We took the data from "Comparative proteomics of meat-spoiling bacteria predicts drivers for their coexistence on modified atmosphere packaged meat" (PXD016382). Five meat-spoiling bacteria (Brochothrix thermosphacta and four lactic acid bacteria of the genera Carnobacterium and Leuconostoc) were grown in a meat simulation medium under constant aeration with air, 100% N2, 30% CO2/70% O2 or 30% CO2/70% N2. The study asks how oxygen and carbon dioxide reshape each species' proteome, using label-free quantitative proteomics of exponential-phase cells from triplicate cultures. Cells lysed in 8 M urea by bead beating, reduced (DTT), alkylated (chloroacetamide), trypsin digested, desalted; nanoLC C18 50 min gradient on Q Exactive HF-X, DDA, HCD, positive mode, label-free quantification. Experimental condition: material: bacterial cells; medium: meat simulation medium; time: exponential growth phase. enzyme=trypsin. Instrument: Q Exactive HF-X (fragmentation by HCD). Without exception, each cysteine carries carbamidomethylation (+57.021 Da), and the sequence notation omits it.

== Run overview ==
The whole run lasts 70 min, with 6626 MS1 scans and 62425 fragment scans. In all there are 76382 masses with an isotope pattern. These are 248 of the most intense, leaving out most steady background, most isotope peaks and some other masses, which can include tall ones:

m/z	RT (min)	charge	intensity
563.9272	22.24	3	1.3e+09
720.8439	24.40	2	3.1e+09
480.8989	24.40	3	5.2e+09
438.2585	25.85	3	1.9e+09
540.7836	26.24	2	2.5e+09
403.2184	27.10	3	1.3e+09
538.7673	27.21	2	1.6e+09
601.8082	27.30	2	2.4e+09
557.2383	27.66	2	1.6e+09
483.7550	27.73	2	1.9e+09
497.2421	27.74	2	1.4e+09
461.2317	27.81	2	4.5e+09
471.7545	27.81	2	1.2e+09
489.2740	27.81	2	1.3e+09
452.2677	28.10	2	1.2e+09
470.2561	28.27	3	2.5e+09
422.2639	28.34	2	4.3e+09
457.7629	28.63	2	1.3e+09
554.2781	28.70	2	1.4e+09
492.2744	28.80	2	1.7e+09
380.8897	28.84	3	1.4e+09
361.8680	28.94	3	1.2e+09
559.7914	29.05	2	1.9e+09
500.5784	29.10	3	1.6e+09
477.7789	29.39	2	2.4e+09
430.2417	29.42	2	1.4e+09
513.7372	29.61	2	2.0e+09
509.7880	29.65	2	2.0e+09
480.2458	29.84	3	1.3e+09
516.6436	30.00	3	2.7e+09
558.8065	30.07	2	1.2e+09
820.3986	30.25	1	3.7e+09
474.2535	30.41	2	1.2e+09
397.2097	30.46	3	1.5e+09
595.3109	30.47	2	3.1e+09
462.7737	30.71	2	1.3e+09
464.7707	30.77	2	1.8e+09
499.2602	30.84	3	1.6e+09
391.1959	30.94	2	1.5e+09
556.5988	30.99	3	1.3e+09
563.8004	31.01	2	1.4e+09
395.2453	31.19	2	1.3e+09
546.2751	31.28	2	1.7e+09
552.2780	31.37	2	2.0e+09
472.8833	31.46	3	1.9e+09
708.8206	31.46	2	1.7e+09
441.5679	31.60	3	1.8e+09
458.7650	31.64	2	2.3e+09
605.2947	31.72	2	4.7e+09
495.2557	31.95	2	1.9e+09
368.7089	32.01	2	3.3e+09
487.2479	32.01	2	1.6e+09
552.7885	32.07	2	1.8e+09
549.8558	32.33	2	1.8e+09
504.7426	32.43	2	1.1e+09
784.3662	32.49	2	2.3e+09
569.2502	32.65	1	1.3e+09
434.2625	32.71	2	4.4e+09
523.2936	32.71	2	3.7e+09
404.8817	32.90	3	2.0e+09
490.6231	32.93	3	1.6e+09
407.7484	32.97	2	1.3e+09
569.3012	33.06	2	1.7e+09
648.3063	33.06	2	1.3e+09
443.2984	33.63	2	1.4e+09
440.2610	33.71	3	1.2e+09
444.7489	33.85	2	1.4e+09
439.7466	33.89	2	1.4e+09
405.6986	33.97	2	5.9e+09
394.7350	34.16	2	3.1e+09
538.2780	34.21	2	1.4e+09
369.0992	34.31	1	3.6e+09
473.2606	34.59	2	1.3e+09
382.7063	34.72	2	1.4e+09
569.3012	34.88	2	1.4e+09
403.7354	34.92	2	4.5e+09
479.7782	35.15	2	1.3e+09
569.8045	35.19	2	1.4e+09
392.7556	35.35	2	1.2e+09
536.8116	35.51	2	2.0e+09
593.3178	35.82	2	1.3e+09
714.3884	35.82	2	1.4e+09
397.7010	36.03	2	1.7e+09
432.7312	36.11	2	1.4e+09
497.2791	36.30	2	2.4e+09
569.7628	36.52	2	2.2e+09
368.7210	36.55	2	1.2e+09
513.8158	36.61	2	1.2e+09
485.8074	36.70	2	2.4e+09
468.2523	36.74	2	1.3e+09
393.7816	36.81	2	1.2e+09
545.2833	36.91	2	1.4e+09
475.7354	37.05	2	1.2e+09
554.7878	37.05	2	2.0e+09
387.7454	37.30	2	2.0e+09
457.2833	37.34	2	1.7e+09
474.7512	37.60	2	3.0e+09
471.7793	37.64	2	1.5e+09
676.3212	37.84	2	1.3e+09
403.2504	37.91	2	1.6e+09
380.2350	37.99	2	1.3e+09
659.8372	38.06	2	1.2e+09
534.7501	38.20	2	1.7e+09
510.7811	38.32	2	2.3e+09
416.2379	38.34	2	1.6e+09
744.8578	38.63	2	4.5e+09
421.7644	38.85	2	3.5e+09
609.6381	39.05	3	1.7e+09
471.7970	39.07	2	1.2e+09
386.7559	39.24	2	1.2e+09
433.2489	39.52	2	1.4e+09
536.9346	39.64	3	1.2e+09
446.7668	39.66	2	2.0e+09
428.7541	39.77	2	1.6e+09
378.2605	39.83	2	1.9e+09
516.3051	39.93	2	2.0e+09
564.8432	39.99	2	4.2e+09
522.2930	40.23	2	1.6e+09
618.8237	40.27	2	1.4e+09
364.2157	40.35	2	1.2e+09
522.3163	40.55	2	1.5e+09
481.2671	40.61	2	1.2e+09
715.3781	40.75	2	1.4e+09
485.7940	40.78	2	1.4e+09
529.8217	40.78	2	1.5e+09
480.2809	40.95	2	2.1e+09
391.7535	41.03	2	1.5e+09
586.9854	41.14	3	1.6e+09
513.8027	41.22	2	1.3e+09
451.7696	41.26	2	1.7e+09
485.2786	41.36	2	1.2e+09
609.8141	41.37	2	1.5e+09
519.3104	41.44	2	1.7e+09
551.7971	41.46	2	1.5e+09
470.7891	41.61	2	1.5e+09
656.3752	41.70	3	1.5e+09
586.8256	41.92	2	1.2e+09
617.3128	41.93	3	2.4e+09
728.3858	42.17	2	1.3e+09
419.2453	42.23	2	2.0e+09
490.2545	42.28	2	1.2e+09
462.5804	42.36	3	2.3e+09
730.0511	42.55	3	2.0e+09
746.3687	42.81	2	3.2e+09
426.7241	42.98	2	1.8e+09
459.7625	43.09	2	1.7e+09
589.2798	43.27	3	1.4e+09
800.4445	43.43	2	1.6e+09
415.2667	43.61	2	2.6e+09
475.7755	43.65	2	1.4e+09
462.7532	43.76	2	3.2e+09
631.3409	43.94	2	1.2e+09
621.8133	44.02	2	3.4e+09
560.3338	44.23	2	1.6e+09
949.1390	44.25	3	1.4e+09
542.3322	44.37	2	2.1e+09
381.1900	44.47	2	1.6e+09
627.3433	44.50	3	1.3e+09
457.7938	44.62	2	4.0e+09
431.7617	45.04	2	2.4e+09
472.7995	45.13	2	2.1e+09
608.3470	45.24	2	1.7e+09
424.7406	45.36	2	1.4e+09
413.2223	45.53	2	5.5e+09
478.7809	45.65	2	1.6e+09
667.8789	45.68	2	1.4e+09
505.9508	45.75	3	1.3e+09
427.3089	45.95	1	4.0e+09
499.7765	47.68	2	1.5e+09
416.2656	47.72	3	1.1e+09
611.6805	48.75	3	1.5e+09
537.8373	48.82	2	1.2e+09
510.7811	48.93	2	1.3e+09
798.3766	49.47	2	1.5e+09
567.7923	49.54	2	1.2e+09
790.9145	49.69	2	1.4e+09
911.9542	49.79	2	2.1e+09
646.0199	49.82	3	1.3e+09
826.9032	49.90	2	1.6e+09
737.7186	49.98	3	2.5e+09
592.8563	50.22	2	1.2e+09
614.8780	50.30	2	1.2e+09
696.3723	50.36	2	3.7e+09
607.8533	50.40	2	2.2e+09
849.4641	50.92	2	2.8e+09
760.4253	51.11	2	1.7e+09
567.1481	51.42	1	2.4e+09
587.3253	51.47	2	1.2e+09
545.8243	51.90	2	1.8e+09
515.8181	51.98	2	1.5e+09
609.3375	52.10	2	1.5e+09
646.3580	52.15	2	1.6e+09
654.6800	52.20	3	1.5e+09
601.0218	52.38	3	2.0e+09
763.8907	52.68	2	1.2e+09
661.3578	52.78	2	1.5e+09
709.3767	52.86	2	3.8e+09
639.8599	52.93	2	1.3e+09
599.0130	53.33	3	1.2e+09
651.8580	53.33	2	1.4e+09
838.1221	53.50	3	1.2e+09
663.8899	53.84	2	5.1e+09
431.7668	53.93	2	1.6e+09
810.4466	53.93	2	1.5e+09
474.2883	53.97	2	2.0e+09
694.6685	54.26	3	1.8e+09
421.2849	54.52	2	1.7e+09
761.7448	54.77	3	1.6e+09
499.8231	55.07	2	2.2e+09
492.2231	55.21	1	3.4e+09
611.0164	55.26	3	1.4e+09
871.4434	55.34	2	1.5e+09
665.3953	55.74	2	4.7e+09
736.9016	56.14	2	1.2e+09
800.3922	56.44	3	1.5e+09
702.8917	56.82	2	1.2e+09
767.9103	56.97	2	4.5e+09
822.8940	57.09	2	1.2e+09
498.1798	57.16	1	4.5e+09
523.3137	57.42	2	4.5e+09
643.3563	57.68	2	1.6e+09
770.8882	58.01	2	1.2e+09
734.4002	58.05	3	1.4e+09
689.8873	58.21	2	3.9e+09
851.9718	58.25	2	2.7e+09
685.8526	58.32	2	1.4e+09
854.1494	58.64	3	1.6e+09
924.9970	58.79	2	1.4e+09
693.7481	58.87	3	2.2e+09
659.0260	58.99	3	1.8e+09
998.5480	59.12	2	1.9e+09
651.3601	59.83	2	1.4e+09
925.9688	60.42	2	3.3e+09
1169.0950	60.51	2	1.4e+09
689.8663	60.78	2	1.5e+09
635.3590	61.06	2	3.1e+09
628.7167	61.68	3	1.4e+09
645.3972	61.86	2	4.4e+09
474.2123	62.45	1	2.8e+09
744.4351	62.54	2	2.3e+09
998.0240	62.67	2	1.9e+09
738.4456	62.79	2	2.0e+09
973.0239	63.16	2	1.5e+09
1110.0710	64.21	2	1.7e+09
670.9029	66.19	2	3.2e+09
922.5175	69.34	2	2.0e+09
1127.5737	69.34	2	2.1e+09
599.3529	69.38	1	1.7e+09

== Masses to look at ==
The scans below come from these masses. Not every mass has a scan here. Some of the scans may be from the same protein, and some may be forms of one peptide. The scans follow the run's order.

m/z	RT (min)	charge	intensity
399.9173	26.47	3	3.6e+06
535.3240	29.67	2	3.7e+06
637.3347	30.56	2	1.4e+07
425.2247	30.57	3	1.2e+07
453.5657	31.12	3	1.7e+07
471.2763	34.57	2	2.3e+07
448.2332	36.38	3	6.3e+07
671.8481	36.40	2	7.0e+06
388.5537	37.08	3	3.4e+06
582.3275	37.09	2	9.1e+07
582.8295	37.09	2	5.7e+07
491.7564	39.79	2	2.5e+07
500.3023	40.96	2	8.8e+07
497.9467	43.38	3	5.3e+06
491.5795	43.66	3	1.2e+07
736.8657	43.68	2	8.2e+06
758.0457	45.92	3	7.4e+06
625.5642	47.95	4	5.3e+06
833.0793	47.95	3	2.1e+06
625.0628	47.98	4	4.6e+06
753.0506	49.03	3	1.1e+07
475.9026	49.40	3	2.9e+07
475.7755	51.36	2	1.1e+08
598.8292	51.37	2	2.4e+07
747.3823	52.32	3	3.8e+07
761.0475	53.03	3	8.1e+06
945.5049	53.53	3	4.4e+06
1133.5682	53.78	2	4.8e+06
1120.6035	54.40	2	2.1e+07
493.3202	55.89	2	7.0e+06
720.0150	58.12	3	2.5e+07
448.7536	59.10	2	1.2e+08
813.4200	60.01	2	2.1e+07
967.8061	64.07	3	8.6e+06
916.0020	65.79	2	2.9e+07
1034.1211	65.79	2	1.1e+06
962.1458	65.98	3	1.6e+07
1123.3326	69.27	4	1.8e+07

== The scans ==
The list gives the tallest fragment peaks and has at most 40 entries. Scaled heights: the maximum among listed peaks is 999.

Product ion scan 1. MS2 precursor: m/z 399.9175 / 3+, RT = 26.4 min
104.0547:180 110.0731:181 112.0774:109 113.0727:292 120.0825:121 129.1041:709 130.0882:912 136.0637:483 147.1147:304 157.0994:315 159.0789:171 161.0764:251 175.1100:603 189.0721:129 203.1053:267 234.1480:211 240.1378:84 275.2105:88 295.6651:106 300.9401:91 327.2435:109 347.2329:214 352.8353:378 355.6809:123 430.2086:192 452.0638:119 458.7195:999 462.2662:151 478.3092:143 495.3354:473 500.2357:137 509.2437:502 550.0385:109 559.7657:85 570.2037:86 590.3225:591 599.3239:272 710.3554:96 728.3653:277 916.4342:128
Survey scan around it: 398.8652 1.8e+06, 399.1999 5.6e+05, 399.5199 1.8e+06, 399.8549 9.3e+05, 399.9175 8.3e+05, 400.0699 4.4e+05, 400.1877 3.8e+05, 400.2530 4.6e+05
Potential peptides:
1. KVVPAIGEEKK (0.99)
From: UPF0223 protein RAK27_16765 (RAK27_16765, A0AAW9K9N3)
Interpreted peaks: y1-H2O at 129.10; y1-NH3 at 130.09; y1 at 147.11; y2 at 275.21; y5²⁺ at 295.67; b3 at 327.24; b9²⁺ at 462.27; b5-NH3 at 478.31; b5 at 495.34; y5 at 590.32

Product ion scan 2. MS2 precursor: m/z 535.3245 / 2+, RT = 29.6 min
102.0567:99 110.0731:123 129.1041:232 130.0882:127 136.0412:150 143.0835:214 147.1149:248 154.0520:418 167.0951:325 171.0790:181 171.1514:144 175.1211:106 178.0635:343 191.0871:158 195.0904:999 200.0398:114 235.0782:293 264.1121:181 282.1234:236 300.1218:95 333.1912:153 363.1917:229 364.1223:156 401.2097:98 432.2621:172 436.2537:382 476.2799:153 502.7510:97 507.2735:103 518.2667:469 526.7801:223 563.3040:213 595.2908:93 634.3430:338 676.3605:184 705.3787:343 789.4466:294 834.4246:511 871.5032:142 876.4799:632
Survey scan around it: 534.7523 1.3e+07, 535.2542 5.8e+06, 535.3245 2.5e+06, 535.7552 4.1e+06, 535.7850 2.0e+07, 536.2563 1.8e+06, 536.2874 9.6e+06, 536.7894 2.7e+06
Potential peptides: none found

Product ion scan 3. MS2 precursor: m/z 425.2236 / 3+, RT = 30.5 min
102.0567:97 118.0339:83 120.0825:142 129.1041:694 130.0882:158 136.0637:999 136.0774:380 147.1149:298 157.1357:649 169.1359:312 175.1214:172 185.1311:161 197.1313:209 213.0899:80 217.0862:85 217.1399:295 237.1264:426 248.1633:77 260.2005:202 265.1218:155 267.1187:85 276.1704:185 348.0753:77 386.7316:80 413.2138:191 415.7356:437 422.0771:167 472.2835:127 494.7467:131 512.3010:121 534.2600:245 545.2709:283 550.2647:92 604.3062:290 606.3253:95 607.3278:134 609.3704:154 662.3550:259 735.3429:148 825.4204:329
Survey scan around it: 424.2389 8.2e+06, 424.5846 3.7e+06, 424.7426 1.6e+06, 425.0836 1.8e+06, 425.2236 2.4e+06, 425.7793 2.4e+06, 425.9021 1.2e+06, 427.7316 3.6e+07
Potential peptides:
1. ALTYYKEETR (0.99)
From: Acyl-CoA synthetase (RAK27_14900, A0AAW9JZ88)
Interpreted peaks: imm. E at 102.06; imm. Y at 136.08; a2 at 157.14; y1 at 175.12; b2 at 185.13; y2 at 276.17; y6²⁺ at 413.21; y7²⁺ at 494.75; y4 at 534.26; y8²⁺ at 545.27; y5 at 662.36; y6 at 825.42

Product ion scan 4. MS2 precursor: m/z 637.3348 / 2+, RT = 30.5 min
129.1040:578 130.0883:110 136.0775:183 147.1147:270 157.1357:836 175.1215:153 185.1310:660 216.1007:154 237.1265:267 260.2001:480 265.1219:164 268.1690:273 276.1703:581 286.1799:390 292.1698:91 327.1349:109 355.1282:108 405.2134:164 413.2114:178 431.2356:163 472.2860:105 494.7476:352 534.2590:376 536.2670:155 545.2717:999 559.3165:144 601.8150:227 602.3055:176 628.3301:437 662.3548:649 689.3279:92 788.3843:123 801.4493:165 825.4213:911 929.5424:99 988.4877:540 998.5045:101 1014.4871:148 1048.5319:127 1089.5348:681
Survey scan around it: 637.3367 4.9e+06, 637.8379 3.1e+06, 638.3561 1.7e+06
Same neutral mass as scan 3, in a different charge state and at about the same time. The peaks in common include that scan's y1, y2, y4, y5, y6, y6²⁺, y7²⁺ and y8²⁺.
Potential peptides:
1. ALTYYKEETR (0.99)
From: Acyl-CoA synthetase (RAK27_14900, A0AAW9JZ88)
Interpreted peaks: imm. Y at 136.08; a2 at 157.14; y1 at 175.12; b2 at 185.13; internal TY-CO at 237.13; internal TY at 265.12; b3-H2O at 268.17; y2 at 276.17; b3 at 286.18; internal YK at 292.17; y3 at 405.21; y6²⁺ at 413.21; b4-H2O at 431.24; y7²⁺ at 494.75; y4 at 534.26; y8-H2O²⁺ at 536.27; y8²⁺ at 545.27; y9²⁺ at 601.82; precursor-H2O²⁺ at 628.33; y5 at 662.35; y6 at 825.42; y7 at 988.49; b8 at 998.50; y8 at 1089.53

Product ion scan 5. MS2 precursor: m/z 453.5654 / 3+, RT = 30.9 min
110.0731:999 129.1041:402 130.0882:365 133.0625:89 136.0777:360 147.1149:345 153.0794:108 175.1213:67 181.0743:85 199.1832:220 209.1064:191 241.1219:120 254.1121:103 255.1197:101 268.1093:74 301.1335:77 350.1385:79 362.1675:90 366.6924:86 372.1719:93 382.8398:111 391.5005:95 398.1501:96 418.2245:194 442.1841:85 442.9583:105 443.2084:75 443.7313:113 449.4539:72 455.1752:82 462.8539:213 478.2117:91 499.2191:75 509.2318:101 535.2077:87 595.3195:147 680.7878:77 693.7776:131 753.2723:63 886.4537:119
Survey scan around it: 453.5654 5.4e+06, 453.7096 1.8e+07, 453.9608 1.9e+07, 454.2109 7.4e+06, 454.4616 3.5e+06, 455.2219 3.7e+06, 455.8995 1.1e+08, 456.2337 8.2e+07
Potential peptides:
1. LIAHSANSM[+15.9949]GWR (0.60)
From: Acyl-CoA synthetase (RAK27_14900, A0AAW9JZ88), if the peptide is right
Interpreted peaks: imm. H at 110.07; y1 at 175.12; a2 at 199.18; y3 at 418.22

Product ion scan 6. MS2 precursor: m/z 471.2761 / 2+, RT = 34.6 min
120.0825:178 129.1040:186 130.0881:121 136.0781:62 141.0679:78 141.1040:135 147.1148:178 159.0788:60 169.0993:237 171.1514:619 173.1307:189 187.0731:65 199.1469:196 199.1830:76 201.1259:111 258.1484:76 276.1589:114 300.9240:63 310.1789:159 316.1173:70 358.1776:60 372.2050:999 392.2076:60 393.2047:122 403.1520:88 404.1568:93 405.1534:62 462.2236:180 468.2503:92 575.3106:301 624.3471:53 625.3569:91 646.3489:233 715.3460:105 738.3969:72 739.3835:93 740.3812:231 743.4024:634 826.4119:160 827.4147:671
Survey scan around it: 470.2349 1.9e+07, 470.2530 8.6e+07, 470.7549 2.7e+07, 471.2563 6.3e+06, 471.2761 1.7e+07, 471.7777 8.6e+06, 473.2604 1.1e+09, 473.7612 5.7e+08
Potential peptides:
1. VVPAIGEEK (0.99)
From: UPF0223 protein RAK27_16765 (RAK27_16765, A0AAW9K9N3)
Interpreted peaks: y1-H2O at 129.10; y1-NH3 at 130.09; internal PA-CO at 141.10; y1 at 147.11; internal GE-CO at 159.08; internal PA at 169.10; a2 at 171.15; internal GE at 187.07; b2 at 199.15; y2-H2O at 258.15; y2 at 276.16; internal GEE at 316.12; y7²⁺ at 372.21; y4 at 462.22; internal PAIGE at 468.25; y5 at 575.31; y6 at 646.35; y7 at 743.40

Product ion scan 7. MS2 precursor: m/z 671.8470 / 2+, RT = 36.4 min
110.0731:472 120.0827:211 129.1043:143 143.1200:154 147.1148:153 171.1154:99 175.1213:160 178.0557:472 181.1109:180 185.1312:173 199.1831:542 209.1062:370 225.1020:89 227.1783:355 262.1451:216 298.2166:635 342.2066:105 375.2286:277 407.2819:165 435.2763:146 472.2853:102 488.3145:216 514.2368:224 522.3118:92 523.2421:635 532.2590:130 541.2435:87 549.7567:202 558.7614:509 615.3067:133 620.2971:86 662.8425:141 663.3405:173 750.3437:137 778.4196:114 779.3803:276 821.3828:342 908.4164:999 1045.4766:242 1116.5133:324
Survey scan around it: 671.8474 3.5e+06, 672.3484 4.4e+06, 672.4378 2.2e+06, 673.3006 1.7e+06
Potential peptides:
1. LIAHSANSMGWR (0.99)
From: Acyl-CoA synthetase (RAK27_14900, A0AAW9JZ88)
Interpreted peaks: imm. H at 110.07; y1 at 175.12; internal AH-CO at 181.11; internal IA at 185.13; a2 at 199.18; internal AH at 209.11; internal HS at 225.10; b2 at 227.18; b3 at 298.22; a4 at 407.28; b4 at 435.28; y9-H2O²⁺ at 514.24; b5 at 522.31; y9²⁺ at 523.24; y10-H2O²⁺ at 549.76; y10²⁺ at 558.76; y11²⁺ at 615.31; precursor-H2O²⁺ at 662.84; precursor-H2O²⁺ iso1 at 663.34; y6 at 750.34; y7 at 821.38; y8 at 908.42; y9 at 1045.48; y10 at 1116.51

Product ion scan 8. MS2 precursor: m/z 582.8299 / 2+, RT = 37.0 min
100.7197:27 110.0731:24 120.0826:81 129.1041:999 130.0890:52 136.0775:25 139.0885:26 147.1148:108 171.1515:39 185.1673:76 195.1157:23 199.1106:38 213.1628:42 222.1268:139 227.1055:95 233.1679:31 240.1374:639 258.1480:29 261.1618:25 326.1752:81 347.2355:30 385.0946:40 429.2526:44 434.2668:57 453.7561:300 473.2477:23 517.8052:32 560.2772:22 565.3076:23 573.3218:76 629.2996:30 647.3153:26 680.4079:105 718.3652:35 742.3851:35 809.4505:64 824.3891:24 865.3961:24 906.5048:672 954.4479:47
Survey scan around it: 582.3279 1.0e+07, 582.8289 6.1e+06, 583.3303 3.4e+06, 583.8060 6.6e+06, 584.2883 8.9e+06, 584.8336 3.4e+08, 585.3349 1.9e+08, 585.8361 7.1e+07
Potential peptides:
1. EKPEVFSSIK as its M+1 isotope (0.99)
From: Acyl-CoA synthetase (RAK27_14900, A0AAW9JZ88)
Interpreted peaks: imm. F at 120.08; y1-H2O at 129.10; y1-NH3 at 130.09; y1 at 147.11; internal PE-CO at 199.11; internal PE at 227.11; b2-H2O at 240.14; b2 at 258.15; internal PEV at 326.18; y3 at 347.24; y4 at 434.27; y8²⁺ at 453.76; internal PEVF at 473.25; y9²⁺ at 517.81; internal PEVFS at 560.28; b5-H2O at 565.31; precursor-H2O²⁺ at 573.32; internal PEVFSS at 647.32; y6 at 680.41; y7 at 809.45; y8 at 906.50

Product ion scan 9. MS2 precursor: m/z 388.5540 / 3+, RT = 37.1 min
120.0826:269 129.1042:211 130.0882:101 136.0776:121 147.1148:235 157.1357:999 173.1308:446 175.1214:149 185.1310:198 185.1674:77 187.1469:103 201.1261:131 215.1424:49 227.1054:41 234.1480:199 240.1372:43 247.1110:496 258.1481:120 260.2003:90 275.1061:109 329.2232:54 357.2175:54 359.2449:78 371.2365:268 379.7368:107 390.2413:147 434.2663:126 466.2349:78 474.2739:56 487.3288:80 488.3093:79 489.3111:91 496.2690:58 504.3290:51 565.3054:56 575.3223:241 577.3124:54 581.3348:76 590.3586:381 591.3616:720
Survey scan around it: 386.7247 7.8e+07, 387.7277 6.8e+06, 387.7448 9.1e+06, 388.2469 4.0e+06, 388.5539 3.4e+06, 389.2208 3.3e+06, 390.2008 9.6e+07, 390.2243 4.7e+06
Potential peptides:
1. EKPEVFSSIK (0.99)
From: Acyl-CoA synthetase (RAK27_14900, A0AAW9JZ88)
Interpreted peaks: imm. F at 120.08; y1-H2O at 129.10; y1-NH3 at 130.09; y1 at 147.11; b2-H2O at 240.14; b2 at 258.15; y2 at 260.20; y3-H2O at 329.22; y4 at 434.27; b4-H2O at 466.23; b5-H2O at 565.31; y5 at 581.33

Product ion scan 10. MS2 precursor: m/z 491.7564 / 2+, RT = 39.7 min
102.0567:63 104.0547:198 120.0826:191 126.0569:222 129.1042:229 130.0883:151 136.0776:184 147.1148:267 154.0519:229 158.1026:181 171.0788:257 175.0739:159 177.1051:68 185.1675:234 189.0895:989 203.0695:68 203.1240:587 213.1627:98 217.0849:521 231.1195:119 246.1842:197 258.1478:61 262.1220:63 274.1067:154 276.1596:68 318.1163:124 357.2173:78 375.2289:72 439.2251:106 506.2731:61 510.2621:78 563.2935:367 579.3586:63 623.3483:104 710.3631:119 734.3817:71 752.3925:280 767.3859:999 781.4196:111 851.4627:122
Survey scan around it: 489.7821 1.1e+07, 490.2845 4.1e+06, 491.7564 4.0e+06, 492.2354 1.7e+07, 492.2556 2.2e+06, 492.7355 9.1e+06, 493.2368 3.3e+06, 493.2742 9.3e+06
Potential peptides:
1. MVELAYEK (0.99)
From: UPF0223 protein RAK27_16765 (RAK27_16765, A0AAW9K9N3)
Interpreted peaks: imm. E at 102.06; imm. M at 104.05; y1-H2O at 129.10; y1-NH3 at 130.09; imm. Y at 136.08; y1 at 147.11; a2 at 203.12; b2 at 231.12; y2-H2O at 258.15; y2 at 276.16; y3 at 439.23; y4 at 510.26; y5 at 623.35; y6-H2O at 734.38; y6 at 752.39; y7 at 851.46
Another precursor seems to contribute: SEGFGMEVK [z=2] - b2 at 217.08; y2 at 246.18; b3 at 274.11; y3 at 375.23; y4 at 506.27; y5 at 563.29; y6 at 710.36; y7 at 767.39

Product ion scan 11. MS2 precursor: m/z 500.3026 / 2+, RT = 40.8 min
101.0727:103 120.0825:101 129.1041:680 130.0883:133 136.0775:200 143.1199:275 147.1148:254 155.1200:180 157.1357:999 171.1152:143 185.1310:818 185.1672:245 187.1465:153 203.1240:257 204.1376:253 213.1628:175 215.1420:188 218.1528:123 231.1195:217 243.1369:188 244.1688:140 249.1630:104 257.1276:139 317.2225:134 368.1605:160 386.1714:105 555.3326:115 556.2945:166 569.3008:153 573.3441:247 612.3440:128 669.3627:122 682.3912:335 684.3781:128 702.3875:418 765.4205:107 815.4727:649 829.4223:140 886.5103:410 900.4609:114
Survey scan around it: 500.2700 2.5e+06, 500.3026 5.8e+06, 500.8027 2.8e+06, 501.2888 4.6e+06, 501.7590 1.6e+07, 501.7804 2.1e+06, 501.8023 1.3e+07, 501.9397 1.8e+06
Potential peptides:
1. LALEQQLKG (0.99)
From: Acyl-CoA synthetase (RAK27_14900, A0AAW9JZ88)
Interpreted peaks: imm. Q at 101.07; a2 at 157.14; b2 at 185.13; y2 at 204.14; internal LE-CO at 215.14; internal LE at 243.14; internal QQ at 257.13; y3 at 317.22; internal EQQ-H2O at 368.16; internal EQQ at 386.17; y5 at 573.34; y6-H2O at 684.38; y6 at 702.39; y7 at 815.47; y8 at 886.51
Another precursor seems to contribute: VAM[+15.9949]LSFSTK [z=2] - y1 at 147.11; b2 at 171.12; y5 at 569.30; y6 at 682.39; y7 at 829.42; y8 at 900.46

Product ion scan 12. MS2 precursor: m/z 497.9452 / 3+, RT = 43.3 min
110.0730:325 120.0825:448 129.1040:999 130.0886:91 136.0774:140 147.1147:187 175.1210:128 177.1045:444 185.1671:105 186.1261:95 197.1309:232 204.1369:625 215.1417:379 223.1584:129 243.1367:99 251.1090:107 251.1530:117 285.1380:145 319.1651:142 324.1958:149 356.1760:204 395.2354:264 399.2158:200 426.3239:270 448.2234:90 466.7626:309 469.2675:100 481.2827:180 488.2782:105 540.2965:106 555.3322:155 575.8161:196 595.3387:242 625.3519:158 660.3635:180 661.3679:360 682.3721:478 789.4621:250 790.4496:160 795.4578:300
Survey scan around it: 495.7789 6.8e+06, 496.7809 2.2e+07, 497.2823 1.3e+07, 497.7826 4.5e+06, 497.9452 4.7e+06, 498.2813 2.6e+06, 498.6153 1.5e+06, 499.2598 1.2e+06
Potential peptides:
1. ELVAFHISPVHSR (0.99)
From: Acyl-CoA synthetase (RAK27_14900, A0AAW9JZ88)
Interpreted peaks: imm. H at 110.07; imm. F at 120.08; y1 at 175.12; internal PV at 197.13; a2 at 215.14; internal HI-CO at 223.16; b2 at 243.14; internal HI at 251.15; internal FH at 285.14; b3-H2O at 324.20; internal AFH at 356.18; b4-H2O at 395.24; y3 at 399.22; y8²⁺ at 466.76; y9²⁺ at 540.30; y10²⁺ at 575.82; y5 at 595.34; y11²⁺ at 625.35; y6 at 682.37; y7 at 795.46

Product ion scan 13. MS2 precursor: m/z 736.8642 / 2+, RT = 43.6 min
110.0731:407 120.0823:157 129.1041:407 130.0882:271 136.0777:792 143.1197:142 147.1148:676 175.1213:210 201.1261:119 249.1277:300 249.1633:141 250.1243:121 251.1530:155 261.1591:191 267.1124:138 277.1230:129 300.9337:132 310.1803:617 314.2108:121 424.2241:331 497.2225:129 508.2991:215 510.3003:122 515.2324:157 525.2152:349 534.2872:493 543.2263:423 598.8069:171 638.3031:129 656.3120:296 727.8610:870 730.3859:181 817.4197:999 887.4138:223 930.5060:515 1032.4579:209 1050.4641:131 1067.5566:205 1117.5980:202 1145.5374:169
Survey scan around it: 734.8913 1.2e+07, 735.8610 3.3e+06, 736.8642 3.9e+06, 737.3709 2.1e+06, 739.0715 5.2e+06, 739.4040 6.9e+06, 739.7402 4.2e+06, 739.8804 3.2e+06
Potential peptides:
1. EFEHISGYSLYK (0.99)
From: UPF0223 protein RAK27_16765 (RAK27_16765, A0AAW9K9N3)
Interpreted peaks: imm. H at 110.07; imm. F at 120.08; y1-H2O at 129.10; y1-NH3 at 130.09; imm. Y at 136.08; y1 at 147.11; internal IS at 201.13; a2 at 249.13; internal HI at 251.15; internal EH at 267.11; b2 at 277.12; y2 at 310.18; y4 at 510.30; a4 at 515.23; b4-H2O at 525.22; y9²⁺ at 534.29; b4 at 543.23; y10²⁺ at 598.81; b5-H2O at 638.30; b5 at 656.31; precursor-H2O²⁺ at 727.86; y6 at 730.39; y7 at 817.42; y8 at 930.51; b9-H2O at 1032.46; b9 at 1050.46; y9 at 1067.56; b10-H2O at 1145.54

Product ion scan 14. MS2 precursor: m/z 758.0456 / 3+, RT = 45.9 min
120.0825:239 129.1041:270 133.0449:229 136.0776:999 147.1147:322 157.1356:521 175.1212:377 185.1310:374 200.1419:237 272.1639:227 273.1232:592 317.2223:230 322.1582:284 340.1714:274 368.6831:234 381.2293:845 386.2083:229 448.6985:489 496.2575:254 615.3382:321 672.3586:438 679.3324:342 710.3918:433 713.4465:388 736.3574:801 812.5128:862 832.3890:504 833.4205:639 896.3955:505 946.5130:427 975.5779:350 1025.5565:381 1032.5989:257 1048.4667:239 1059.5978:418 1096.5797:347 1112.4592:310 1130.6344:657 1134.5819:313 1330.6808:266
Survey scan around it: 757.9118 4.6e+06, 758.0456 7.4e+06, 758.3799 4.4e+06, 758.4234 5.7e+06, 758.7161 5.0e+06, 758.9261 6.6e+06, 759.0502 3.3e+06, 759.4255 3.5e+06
Potential peptides:
1. KPVFLQVYGQSECGPM[+15.9949]IM[+15.9949]R (0.99)
From: Acyl-CoA synthetase (RAK27_14900, A0AAW9JZ88)
Interpreted peaks: imm. F at 120.08; imm. C(cam) at 133.04; imm. Y at 136.08; y1 at 175.12; y2 at 322.16; y5²⁺ at 340.17; y6²⁺ at 368.68; y7²⁺ at 448.70; y5-CH4SO at 615.34; y6-CH4SO at 672.36; y5 at 679.33; b6 at 713.45; y6 at 736.36; b7 at 812.51; y7-CH4SO at 832.39; y7 at 896.40; b8 at 975.58; b9 at 1032.60; y9-CH4SO at 1048.47; y9 at 1112.46
Another precursor seems to contribute: SANIALIHYTDGIK [z=2] - y1 at 147.11; b3 at 273.12; y3 at 317.22; b4 at 386.21; y7 at 833.42; y8 at 946.51; y9 at 1059.60; y10 at 1130.63

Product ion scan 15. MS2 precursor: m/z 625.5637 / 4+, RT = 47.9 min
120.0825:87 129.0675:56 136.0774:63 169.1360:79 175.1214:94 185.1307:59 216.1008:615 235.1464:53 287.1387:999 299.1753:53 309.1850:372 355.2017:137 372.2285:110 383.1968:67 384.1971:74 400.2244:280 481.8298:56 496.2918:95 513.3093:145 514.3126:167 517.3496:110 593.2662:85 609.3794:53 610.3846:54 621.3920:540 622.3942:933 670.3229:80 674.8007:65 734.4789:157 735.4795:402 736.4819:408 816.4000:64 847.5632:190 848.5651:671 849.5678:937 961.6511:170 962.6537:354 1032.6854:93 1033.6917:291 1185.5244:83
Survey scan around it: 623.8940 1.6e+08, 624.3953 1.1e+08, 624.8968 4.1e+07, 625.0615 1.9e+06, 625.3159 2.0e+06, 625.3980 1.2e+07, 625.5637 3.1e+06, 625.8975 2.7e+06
Potential peptides:
1. GKN[+0.9840]GSPQPVLAVYPTHEMDWNR as its M+2 isotope (0.35)
From: Acyl-CoA synthetase (RAK27_14900, A0AAW9JZ88), if the peptide is right
Interpreted peaks: imm. Y at 136.08; y1 at 175.12; b8²⁺ at 384.20; y9²⁺ at 593.27; b7 at 670.32; y10²⁺ at 674.80; y13²⁺ at 816.40; y9 at 1185.52

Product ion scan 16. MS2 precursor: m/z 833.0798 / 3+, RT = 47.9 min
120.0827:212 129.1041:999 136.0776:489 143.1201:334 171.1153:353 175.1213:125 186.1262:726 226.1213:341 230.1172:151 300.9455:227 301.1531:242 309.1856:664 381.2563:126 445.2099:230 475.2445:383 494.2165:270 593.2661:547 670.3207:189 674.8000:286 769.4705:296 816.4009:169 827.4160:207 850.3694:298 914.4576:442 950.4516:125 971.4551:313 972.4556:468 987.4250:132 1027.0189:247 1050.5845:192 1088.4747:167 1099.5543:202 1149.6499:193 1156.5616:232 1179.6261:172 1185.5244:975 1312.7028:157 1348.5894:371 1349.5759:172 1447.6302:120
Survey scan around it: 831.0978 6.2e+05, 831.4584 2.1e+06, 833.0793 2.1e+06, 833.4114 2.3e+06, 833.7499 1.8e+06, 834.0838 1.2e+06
Potential peptides:
1. GKN[+0.9840]GSPQPVLAVYPTHEMDWNR (0.98)
From: Acyl-CoA synthetase (RAK27_14900, A0AAW9JZ88)
Interpreted peaks: imm. Y at 136.08; internal AV-CO at 143.12; internal AV at 171.12; y1 at 175.12; b2 at 186.13; internal PQ at 226.12; b3 at 301.15; internal PVLA at 381.26; b5 at 445.21; y3 at 475.24; y7²⁺ at 494.22; y9²⁺ at 593.27; b7 at 670.32; y10²⁺ at 674.80; y13²⁺ at 816.40; precursor-NH3³⁺ at 827.42; y6 at 850.37; y15²⁺ at 914.46; y7 at 987.43; y17²⁺ at 1027.02; b11 at 1050.58; y8 at 1088.47; b12 at 1149.65; y20²⁺ at 1156.56; y9 at 1185.52; b13 at 1312.70; y10 at 1348.59

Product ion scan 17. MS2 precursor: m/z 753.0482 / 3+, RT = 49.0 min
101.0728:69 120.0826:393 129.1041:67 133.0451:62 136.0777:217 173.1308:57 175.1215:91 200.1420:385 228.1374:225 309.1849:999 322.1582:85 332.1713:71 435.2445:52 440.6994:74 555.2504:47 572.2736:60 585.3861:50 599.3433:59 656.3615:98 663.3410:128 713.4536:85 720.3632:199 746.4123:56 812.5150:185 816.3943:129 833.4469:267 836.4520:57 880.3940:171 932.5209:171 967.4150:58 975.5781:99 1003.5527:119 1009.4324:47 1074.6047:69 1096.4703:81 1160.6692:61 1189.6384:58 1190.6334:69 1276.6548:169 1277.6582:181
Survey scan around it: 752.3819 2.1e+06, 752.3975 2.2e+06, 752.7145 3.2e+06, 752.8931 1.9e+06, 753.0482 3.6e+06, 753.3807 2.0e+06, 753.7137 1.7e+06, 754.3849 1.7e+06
Potential peptides:
1. KPVFLQVYGQSECGPMIM[+15.9949]R as its M+1 isotope (0.98)
From: Acyl-CoA synthetase (RAK27_14900, A0AAW9JZ88)
Interpreted peaks: imm. Q at 101.07; imm. F at 120.08; imm. C(cam) at 133.05; imm. Y at 136.08; y1 at 175.12; b4-NH3²⁺ at 228.14; y2 at 322.16; y5²⁺ at 332.17; y3 at 435.24; y7²⁺ at 440.70; b5 at 585.39; y5-CH4SO at 599.34; y6-CH4SO at 656.36; y5 at 663.34; y6 at 720.36; b7 at 812.52; y7-CH4SO at 816.39; y7 at 880.39; b8 at 975.58; y8 at 1009.43; y9 at 1096.47; b10 at 1160.67

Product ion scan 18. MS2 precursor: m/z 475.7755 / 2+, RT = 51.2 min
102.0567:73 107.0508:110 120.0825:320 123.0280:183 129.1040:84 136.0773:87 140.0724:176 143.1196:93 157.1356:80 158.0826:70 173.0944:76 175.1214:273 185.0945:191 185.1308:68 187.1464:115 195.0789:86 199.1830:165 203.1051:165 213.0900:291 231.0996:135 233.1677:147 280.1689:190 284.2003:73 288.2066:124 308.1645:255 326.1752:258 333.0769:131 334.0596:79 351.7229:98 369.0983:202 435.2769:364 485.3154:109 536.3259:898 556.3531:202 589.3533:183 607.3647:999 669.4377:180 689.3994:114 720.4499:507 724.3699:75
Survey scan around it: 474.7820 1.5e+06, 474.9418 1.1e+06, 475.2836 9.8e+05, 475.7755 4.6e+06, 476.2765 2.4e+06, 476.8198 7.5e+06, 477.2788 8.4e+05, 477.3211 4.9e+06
Potential peptides:
1. ETLATFLR (0.99)
From: Acyl-CoA synthetase (RAK27_14900, A0AAW9JZ88)
Interpreted peaks: a1 at 102.06; imm. F at 120.08; internal LA-CO at 157.14; internal AT at 173.09; y1 at 175.12; internal LA at 185.13; a2 at 203.11; b2-H2O at 213.09; b2 at 231.10; y2 at 288.21; b3-H2O at 326.18; y6-H2O²⁺ at 351.72; y3 at 435.28; y4 at 536.33; y5-H2O at 589.35; y5 at 607.36; y6 at 720.45

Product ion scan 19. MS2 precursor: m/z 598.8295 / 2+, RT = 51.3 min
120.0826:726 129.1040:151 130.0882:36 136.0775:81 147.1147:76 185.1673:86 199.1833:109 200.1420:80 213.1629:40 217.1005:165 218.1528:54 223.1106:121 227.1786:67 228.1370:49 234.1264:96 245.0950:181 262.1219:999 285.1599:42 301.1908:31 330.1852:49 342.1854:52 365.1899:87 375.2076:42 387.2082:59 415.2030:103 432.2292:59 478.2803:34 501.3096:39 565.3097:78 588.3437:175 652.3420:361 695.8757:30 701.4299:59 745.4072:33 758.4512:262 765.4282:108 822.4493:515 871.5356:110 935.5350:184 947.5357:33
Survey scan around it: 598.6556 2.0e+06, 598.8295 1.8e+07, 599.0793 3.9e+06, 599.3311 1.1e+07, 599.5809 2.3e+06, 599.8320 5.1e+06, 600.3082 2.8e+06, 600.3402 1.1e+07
Potential peptides:
1. FNIGISSLM[+15.9949]AK (0.99)
From: Acyl-CoA synthetase (RAK27_14900, A0AAW9JZ88)
Interpreted peaks: imm. F at 120.08; y1-H2O at 129.10; y1-NH3 at 130.09; y1 at 147.11; y2-H2O at 200.14; y2 at 218.15; internal NI at 228.14; a2 at 234.13; b2-NH3 at 245.10; b2 at 262.12; internal NIG at 285.16; y3-CH4SO at 301.19; y3 at 365.19; b3 at 375.21; b4-NH3 at 415.20; b4 at 432.23; y4 at 478.28; y5-CH4SO at 501.31; y5 at 565.31; y6-CH4SO at 588.34; y6 at 652.34; y7-CH4SO at 701.43; y8-CH4SO at 758.45; y7 at 765.43; y8 at 822.45; y9-CH4SO at 871.54; y9 at 935.54

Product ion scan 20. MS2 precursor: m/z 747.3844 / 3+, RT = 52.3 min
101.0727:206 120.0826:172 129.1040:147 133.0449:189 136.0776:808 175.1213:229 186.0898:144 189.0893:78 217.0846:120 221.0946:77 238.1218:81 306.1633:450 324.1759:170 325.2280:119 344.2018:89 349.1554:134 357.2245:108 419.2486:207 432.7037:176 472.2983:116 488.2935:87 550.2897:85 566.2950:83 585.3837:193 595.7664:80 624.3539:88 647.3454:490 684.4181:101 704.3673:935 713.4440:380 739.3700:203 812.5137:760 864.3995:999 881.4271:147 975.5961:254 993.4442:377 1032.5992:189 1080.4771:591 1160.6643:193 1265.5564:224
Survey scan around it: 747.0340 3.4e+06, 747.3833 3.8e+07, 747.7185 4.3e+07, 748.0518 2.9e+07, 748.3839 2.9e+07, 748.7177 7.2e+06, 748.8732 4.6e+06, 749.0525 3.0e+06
Against scan 14, this peptide measures about 31.98 Da lighter. Shared peaks include scan 14's b6, b7, b9 and y1. Shifted by that mass, divided by the ion's charge: that scan's y5 to 647.35, y5²⁺ to 324.18, y6 to 704.37, y7 to 864.40, y7²⁺ to 432.70.
Potential peptides:
1. KPVFLQVYGQSECGPMIMR (0.99)
From: Acyl-CoA synthetase (RAK27_14900, A0AAW9JZ88)
Interpreted peaks: imm. Q at 101.07; imm. F at 120.08; imm. C(cam) at 133.04; imm. Y at 136.08; y1 at 175.12; internal GQ at 186.09; internal SE-CO at 189.09; internal SE at 217.08; internal YG at 221.09; y2 at 306.16; y5²⁺ at 324.18; b3 at 325.23; internal PVF at 344.20; internal YGQ at 349.16; b6²⁺ at 357.22; y3 at 419.25; y7²⁺ at 432.70; b4 at 472.30; b8²⁺ at 488.29; y4 at 550.29; b5 at 585.38; y10-H2O²⁺ at 595.77; b11²⁺ at 624.35; y5 at 647.35; internal PVFLQV at 684.42; y6 at 704.37; b6 at 713.44; b7 at 812.51; y7 at 864.40; y8 at 993.44; b9 at 1032.60; y9 at 1080.48; b10 at 1160.66; y11 at 1265.56

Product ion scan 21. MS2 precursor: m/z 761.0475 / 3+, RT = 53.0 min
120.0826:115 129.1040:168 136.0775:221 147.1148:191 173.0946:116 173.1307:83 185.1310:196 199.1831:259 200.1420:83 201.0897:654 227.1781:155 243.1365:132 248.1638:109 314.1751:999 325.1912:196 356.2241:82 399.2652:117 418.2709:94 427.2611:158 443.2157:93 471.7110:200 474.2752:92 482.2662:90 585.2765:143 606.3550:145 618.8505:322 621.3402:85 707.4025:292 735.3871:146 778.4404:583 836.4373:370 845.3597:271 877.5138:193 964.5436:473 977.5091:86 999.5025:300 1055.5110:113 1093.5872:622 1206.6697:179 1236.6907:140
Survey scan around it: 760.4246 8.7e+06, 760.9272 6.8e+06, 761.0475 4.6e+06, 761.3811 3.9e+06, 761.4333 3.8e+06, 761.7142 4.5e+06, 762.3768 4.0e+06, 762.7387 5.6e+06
Potential peptides:
1. M[+15.9949]YNKYEPLNLYTNFANAAK (0.99)
From: Acyl-CoA synthetase (RAK27_14900, A0AAW9JZ88)
Interpreted peaks: imm. F at 120.08; y1-H2O at 129.10; imm. Y at 136.08; y1 at 147.11; y2-H2O at 200.14; internal PLN at 325.19; b7²⁺ at 471.71; y5 at 474.28; b9²⁺ at 585.28; y6 at 621.34; y7 at 735.39; y8 at 836.44; b6 at 845.36; y17-NH3²⁺ at 977.51; y9 at 999.50
Another precursor seems to contribute: AELIESVATSTGLTK [z=2] - b2 at 201.09; y2 at 248.16; b3 at 314.18; y4 at 418.27; b4 at 427.26; y6 at 606.36; y7 at 707.40; y8 at 778.44; y9 at 877.51; y10 at 964.54; y11 at 1093.59; y12 at 1206.67

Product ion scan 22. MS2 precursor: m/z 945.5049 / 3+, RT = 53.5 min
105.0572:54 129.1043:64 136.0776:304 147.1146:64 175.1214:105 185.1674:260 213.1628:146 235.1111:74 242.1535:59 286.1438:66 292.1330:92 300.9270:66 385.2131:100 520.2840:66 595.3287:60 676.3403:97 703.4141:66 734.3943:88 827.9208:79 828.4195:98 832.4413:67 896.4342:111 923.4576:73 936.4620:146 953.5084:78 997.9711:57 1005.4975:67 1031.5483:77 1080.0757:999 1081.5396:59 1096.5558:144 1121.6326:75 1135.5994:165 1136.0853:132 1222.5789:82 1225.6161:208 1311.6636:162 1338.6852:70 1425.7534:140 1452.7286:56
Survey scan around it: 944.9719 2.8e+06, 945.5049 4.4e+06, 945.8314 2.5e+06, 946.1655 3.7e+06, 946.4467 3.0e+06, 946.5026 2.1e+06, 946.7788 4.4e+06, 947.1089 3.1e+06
Potential peptides:
1. VLGDYQPGVLETHPNHFVQWASLAR (0.90)
From: Acyl-CoA synthetase (RAK27_14900, A0AAW9JZ88)
Interpreted peaks: imm. Y at 136.08; y1 at 175.12; a2 at 185.17; b2 at 213.16; internal LGD at 286.14; internal YQ at 292.13; b4 at 385.21; b6 at 676.34; y14²⁺ at 832.44; y16²⁺ at 953.51; y18²⁺ at 1031.55; y19²⁺ at 1080.08; y20-NH3²⁺ at 1135.60; y23²⁺ at 1311.66; y12 at 1425.75

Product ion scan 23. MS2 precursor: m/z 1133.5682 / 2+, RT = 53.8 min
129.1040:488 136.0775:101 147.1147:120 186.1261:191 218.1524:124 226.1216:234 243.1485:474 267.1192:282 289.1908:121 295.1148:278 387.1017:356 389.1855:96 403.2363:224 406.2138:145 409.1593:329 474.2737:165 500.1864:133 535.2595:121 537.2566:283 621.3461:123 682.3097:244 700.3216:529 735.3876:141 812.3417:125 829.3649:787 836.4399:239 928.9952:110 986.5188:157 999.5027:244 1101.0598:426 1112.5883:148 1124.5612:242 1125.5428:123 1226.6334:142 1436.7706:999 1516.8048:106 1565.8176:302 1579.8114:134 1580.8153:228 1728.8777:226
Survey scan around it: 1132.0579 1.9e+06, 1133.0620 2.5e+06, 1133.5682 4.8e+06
Potential peptides:
1. MYNKYEPLNLYTNFANAAK as its M+1 isotope (0.99)
From: Acyl-CoA synthetase (RAK27_14900, A0AAW9JZ88)
Interpreted peaks: y1-H2O at 129.10; imm. Y at 136.08; y1 at 147.11; y2 at 218.15; internal NK at 243.15; a2 at 267.12; y3 at 289.19; b2 at 295.11; y4 at 403.24; internal YNK at 406.21; b3 at 409.16; y5 at 474.27; internal NKYE at 535.26; b4 at 537.26; y6 at 621.35; b5-H2O at 682.31; b5 at 700.32; y7 at 735.39; b6-NH3 at 812.34; b6 at 829.36; y8 at 836.44; y16²⁺ at 929.00; y9 at 999.50; y10 at 1112.59; precursor-NH3²⁺ at 1124.56; y11 at 1226.63; y13 at 1436.77; y14 at 1565.82; y15 at 1728.88

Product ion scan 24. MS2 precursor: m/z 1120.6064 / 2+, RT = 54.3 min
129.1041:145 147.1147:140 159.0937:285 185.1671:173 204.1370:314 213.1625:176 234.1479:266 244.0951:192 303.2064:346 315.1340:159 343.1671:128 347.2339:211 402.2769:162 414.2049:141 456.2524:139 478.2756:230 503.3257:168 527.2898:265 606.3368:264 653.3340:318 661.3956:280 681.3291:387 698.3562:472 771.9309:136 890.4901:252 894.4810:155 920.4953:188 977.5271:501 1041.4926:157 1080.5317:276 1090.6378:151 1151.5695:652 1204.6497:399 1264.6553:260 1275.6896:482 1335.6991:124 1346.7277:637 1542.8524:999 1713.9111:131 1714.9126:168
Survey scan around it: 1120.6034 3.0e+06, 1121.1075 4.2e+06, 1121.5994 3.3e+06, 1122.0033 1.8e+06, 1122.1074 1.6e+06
Potential peptides:
1. IVDQAGNPVAANISGNIQMLSK (0.99)
From: Acyl-CoA synthetase (RAK27_14900, A0AAW9JZ88)
Interpreted peaks: y1-H2O at 129.10; y1 at 147.11; a2 at 185.17; b2 at 213.16; y2 at 234.15; internal DQ at 244.10; internal DQA at 315.13; internal VDQ at 343.17; y3 at 347.23; internal VDQA at 414.20; b4 at 456.25; y4 at 478.28; b5 at 527.29; y5 at 606.34; b7-NH3 at 681.33; b7 at 698.36; y15²⁺ at 771.93; y8 at 890.49; b9 at 894.48; y9 at 977.53; y11 at 1204.65; y12 at 1275.69; y13 at 1346.73; y15 at 1542.85; y17 at 1713.91; y17 iso1 at 1714.91
Another precursor seems to contribute: ANWGSDDCAIACCVSATVVGK [z=2] - y2 at 204.14; y3 at 303.21; y4 at 402.28; y5 at 503.33; y7 at 661.40; y9 at 920.50; y10 at 1080.53; y11 at 1151.57; y12 at 1264.66; y13 at 1335.70

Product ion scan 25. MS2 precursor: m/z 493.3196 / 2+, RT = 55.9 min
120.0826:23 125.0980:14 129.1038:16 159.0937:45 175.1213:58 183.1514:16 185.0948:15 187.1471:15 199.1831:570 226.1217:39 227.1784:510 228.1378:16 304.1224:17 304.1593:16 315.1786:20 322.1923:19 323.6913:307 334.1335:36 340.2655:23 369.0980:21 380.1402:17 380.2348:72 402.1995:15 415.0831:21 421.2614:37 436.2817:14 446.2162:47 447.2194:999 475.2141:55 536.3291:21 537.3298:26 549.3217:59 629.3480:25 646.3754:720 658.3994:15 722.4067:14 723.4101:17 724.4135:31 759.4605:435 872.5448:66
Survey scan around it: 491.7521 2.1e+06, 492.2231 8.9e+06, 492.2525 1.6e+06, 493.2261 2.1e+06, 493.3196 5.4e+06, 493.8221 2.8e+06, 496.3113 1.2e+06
Potential peptides:
1. IILPQVFR (0.99)
From: Amino acid ABC transporter permease (RAK27_16350, A0AAW9K6I0)
Interpreted peaks: imm. F at 120.08; y1 at 175.12; a2 at 199.18; internal PQ at 226.12; b2 at 227.18; internal QV at 228.14; y5-NH3²⁺ at 315.18; y2 at 322.19; y5²⁺ at 323.69; b3 at 340.27; y6²⁺ at 380.23; y3 at 421.26; y4 at 549.32; y5-NH3 at 629.35; y5 at 646.38; y6 at 759.46; y7 at 872.54

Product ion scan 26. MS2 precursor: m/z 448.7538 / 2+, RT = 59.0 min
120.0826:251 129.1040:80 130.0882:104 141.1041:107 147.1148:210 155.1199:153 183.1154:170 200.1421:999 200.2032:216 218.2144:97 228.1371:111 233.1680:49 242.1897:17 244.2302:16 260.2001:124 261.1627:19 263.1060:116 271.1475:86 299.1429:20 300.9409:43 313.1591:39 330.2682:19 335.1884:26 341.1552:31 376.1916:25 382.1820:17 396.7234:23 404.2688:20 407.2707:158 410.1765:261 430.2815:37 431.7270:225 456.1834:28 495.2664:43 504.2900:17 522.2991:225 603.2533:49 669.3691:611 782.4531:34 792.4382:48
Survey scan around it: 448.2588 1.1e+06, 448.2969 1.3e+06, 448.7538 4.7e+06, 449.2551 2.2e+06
Potential peptides:
1. NIFDFIK (0.99)
From: Acyl-CoA synthetase (RAK27_14900, A0AAW9JZ88)
Interpreted peaks: imm. F at 120.08; y1-H2O at 129.10; y1-NH3 at 130.09; y1 at 147.11; a2 at 200.14; b2 at 228.14; internal IF-CO at 233.17; y2-H2O at 242.19; y2 at 260.20; internal IF at 261.16; internal FD at 263.11; y5²⁺ at 335.19; internal IFD at 376.19; y3 at 407.27; internal FDF at 410.18; y4-H2O at 504.29; y4 at 522.30; y5 at 669.37; y6 at 782.45

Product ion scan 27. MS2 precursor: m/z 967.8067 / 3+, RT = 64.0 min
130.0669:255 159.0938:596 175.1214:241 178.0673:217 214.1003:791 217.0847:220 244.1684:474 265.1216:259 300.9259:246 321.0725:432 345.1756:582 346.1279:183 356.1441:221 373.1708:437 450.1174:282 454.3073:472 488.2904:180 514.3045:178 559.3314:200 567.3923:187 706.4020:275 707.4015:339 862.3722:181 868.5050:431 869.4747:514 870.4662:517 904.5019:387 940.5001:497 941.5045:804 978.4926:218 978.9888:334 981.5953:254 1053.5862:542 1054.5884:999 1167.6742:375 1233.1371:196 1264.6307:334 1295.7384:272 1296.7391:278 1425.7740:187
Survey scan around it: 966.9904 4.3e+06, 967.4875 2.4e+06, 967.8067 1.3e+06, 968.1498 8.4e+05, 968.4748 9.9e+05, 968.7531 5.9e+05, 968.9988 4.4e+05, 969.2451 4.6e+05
Potential peptides: no confident match

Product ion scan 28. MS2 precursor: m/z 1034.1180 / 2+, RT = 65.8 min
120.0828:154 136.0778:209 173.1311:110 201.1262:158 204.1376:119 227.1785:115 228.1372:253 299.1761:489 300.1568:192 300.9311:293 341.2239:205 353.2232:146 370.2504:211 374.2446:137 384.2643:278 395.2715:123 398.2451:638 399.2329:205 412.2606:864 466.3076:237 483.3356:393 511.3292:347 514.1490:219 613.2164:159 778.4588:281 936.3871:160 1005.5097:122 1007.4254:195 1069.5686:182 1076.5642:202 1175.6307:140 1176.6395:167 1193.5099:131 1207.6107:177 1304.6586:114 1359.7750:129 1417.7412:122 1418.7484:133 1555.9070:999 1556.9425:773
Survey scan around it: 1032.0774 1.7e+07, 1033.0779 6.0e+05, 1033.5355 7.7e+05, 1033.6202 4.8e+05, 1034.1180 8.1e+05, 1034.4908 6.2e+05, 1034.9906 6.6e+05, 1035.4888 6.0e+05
Potential peptides:
1. GGIIAVPVGQFEAIQVLGIGK as its M+1 isotope (0.90)
From: Amino acid ABC transporter permease (RAK27_16350, A0AAW9K6I0)
Interpreted peaks: imm. F at 120.08; y2 at 204.14; b3 at 228.14; b4 at 341.22; internal VPVG at 353.22; y4 at 374.24; a5 at 384.26; internal QVLG at 398.25; b5 at 412.26; a6 at 483.34; b6 at 511.33; y15²⁺ at 778.46; y13 at 1359.78; y15 at 1555.91

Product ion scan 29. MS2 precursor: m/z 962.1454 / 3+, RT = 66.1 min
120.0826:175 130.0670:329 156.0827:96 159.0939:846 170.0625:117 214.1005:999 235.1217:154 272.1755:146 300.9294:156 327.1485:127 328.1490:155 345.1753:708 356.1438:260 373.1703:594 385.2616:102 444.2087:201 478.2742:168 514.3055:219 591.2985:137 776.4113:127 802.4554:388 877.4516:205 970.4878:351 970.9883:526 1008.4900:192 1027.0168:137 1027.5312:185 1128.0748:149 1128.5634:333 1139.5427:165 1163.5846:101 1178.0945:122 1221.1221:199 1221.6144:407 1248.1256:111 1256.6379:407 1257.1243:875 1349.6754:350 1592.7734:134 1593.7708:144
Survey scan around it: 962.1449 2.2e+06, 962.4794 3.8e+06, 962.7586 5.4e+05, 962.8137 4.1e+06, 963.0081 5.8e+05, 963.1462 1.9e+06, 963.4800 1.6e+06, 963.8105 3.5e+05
Potential peptides:
1. WWASVSDLPHLNEPIMMTFDELPR (0.99)
From: Acyl-CoA synthetase (RAK27_14900, A0AAW9JZ88)
Interpreted peaks: imm. F at 120.08; imm. W at 159.09; internal PH at 235.12; y2 at 272.18; a2 at 345.18; b2 at 373.17; y3 at 385.26; b3 at 444.21; y4 at 514.31; internal PHLNE at 591.30; y6 at 776.41; y7 at 877.45; y16²⁺ at 970.49; y16²⁺ iso1 at 970.99; y8 at 1008.49; y19²⁺ at 1128.07; b19²⁺ at 1128.56; y9 at 1139.54; y21²⁺ at 1221.12; y21²⁺ iso1 at 1221.61; y22-NH3²⁺ at 1248.13; y22²⁺ at 1256.64; y11 at 1349.68; y13 at 1592.77; y13 iso1 at 1593.77

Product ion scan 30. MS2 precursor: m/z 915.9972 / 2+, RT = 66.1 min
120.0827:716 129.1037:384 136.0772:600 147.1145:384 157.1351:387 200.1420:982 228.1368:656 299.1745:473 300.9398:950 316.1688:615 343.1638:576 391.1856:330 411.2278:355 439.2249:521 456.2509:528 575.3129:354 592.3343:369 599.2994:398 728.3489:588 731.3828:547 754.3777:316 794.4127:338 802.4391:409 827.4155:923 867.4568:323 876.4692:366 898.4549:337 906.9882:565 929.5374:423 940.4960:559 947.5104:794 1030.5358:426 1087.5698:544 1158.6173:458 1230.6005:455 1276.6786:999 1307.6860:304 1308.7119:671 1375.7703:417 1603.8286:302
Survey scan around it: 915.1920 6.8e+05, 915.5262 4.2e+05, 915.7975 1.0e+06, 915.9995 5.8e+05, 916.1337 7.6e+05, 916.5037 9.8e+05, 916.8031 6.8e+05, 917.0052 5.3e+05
Potential peptides:
1. QVDLVDTIASTLAIEDK (0.99)
From: Acyl-CoA synthetase (RAK27_14900, A0AAW9JZ88)
Interpreted peaks: y1-H2O at 129.10; y1 at 147.11; a2 at 200.14; b2 at 228.14; b3 at 343.16; y3 at 391.19; b4-NH3 at 439.22; b4 at 456.25; y5 at 575.31; b7-NH3 at 754.38; y15²⁺ at 802.44; b8-NH3 at 867.46; y8 at 876.47; precursor-H2O²⁺ at 906.99; y9 at 947.51; y12 at 1276.68; y13 at 1375.77; y15 at 1603.83

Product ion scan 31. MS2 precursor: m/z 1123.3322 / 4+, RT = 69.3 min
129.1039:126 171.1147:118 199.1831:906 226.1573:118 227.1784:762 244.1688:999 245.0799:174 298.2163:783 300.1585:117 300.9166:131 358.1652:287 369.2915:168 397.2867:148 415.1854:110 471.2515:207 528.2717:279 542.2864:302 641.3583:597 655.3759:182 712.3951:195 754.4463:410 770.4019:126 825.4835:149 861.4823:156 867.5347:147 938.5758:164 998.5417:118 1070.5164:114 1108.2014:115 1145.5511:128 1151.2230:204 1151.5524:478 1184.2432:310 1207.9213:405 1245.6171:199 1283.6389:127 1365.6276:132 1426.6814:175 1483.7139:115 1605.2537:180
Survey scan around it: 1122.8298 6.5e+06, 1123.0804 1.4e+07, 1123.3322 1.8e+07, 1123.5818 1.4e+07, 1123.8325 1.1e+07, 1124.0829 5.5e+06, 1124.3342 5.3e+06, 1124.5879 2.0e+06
Potential peptides:
1. LIAVDELLAVEIDEICQQEELEKDVISYMTHTSGTTGIPK as its M+2 isotope (0.85)
From: Acyl-CoA synthetase (RAK27_14900, A0AAW9JZ88)
Interpreted peaks: y1-H2O at 129.10; internal AV at 171.11; a2 at 199.18; y2-H2O at 226.16; b2 at 227.18; y2 at 244.17; internal DE at 245.08; b3 at 298.22; internal AVE at 300.16; internal DEL at 358.17; a4 at 369.29; b4 at 397.29; internal AVDE at 415.19; internal DELL at 471.25; b6 at 641.36; y7-H2O at 655.38; b7 at 754.45; y9 at 861.48; b8 at 867.53; b9 at 938.58; y10 at 998.54; y28³⁺ at 1070.52; y29³⁺ at 1108.20; y30³⁺ at 1151.22; y30³⁺ iso1 at 1151.55; y31³⁺ at 1184.24; y32³⁺ at 1207.92; y33³⁺ at 1245.62; y25²⁺ at 1426.68; y28²⁺ at 1605.25

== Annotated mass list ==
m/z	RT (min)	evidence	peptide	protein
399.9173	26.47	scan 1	KVVPAIGEEKK	UPF0223 protein RAK27_16765 (A0AAW9K9N3)
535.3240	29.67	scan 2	unknown	-
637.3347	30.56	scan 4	ALTYYKEETR	Acyl-CoA synthetase (A0AAW9JZ88)
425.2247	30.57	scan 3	ALTYYKEETR	Acyl-CoA synthetase (A0AAW9JZ88)
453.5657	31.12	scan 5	LIAHSANSM[+15.9949]GWR (uncertain)	Acyl-CoA synthetase (A0AAW9JZ88), if the peptide is right
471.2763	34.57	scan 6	VVPAIGEEK	UPF0223 protein RAK27_16765 (A0AAW9K9N3)
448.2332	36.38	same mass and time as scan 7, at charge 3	LIAHSANSMGWR	Acyl-CoA synthetase (A0AAW9JZ88)
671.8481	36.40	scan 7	LIAHSANSMGWR	Acyl-CoA synthetase (A0AAW9JZ88)
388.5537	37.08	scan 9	EKPEVFSSIK	Acyl-CoA synthetase (A0AAW9JZ88)
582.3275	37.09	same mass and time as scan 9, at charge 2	EKPEVFSSIK	Acyl-CoA synthetase (A0AAW9JZ88)
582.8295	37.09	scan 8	EKPEVFSSIK as its M+1 isotope	Acyl-CoA synthetase (A0AAW9JZ88)
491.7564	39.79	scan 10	MVELAYEK	UPF0223 protein RAK27_16765 (A0AAW9K9N3)
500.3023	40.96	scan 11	LALEQQLKG	Acyl-CoA synthetase (A0AAW9JZ88)
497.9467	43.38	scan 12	ELVAFHISPVHSR	Acyl-CoA synthetase (A0AAW9JZ88)
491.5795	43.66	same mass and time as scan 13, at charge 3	EFEHISGYSLYK	UPF0223 protein RAK27_16765 (A0AAW9K9N3)
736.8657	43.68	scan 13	EFEHISGYSLYK	UPF0223 protein RAK27_16765 (A0AAW9K9N3)
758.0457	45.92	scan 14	KPVFLQVYGQSECGPM[+15.9949]IM[+15.9949]R	Acyl-CoA synthetase (A0AAW9JZ88)
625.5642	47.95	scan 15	GKN[+0.9840]GSPQPVLAVYPTHEMDWNR as its M+2 isotope (only a guess)	Acyl-CoA synthetase (A0AAW9JZ88), if the peptide is right
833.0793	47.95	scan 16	GKN[+0.9840]GSPQPVLAVYPTHEMDWNR	Acyl-CoA synthetase (A0AAW9JZ88)
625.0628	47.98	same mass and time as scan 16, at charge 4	GKN[+0.9840]GSPQPVLAVYPTHEMDWNR	Acyl-CoA synthetase (A0AAW9JZ88)
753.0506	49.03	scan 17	KPVFLQVYGQSECGPMIM[+15.9949]R as its M+1 isotope	Acyl-CoA synthetase (A0AAW9JZ88)
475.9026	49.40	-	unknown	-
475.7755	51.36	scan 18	ETLATFLR	Acyl-CoA synthetase (A0AAW9JZ88)
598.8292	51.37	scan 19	FNIGISSLM[+15.9949]AK	Acyl-CoA synthetase (A0AAW9JZ88)
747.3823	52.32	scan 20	KPVFLQVYGQSECGPMIMR	Acyl-CoA synthetase (A0AAW9JZ88)
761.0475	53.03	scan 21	M[+15.9949]YNKYEPLNLYTNFANAAK	Acyl-CoA synthetase (A0AAW9JZ88)
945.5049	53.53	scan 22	VLGDYQPGVLETHPNHFVQWASLAR	Acyl-CoA synthetase (A0AAW9JZ88)
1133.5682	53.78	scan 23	MYNKYEPLNLYTNFANAAK as its M+1 isotope	Acyl-CoA synthetase (A0AAW9JZ88)
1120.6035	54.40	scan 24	IVDQAGNPVAANISGNIQMLSK	Acyl-CoA synthetase (A0AAW9JZ88)
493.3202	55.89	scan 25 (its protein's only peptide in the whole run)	IILPQVFR	Amino acid ABC transporter permease (A0AAW9K6I0) (rests on one peptide)
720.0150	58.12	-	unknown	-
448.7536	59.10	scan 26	NIFDFIK	Acyl-CoA synthetase (A0AAW9JZ88)
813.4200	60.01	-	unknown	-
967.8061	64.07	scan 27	unknown	-
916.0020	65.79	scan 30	QVDLVDTIASTLAIEDK	Acyl-CoA synthetase (A0AAW9JZ88)
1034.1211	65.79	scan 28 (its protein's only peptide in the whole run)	GGIIAVPVGQFEAIQVLGIGK as its M+1 isotope	Amino acid ABC transporter permease (A0AAW9K6I0) (rests on one peptide)
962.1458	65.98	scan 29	WWASVSDLPHLNEPIMMTFDELPR	Acyl-CoA synthetase (A0AAW9JZ88)
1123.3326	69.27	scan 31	LIAVDELLAVEIDEICQQEELEKDVISYMTHTSGTTGIPK as its M+2 isotope	Acyl-CoA synthetase (A0AAW9JZ88)

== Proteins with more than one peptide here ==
- Scans 1, 6, 10 and 13: 4 peptides of UPF0223 protein RAK27_16765 (RAK27_16765, A0AAW9K9N3). These scans cover residues 27-34, 50-60 and 64-75 of its 90 residues.
- Scans 3, 4, 7, 8, 9, 11, 12, 14, 16, 17, 18, 19, 20, 21, 22, 23, 24, 26, 29, 30 and 31: 16 peptides of Acyl-CoA synthetase (RAK27_14900, A0AAW9JZ88). These scans cover residues 1-19, 138-189, 195-201, 204-227, 245-279, 291-298, 304-322, 349-370, 373-382, 412-428, 444-489 and 498-506 of its 506 residues. Scans 5 and 15 may belong here too.
- Scans 25 and 28: 2 peptides of Amino acid ABC transporter permease (RAK27_16350, A0AAW9K6I0). These scans cover residues 103-123 and 130-137 of its 209 residues.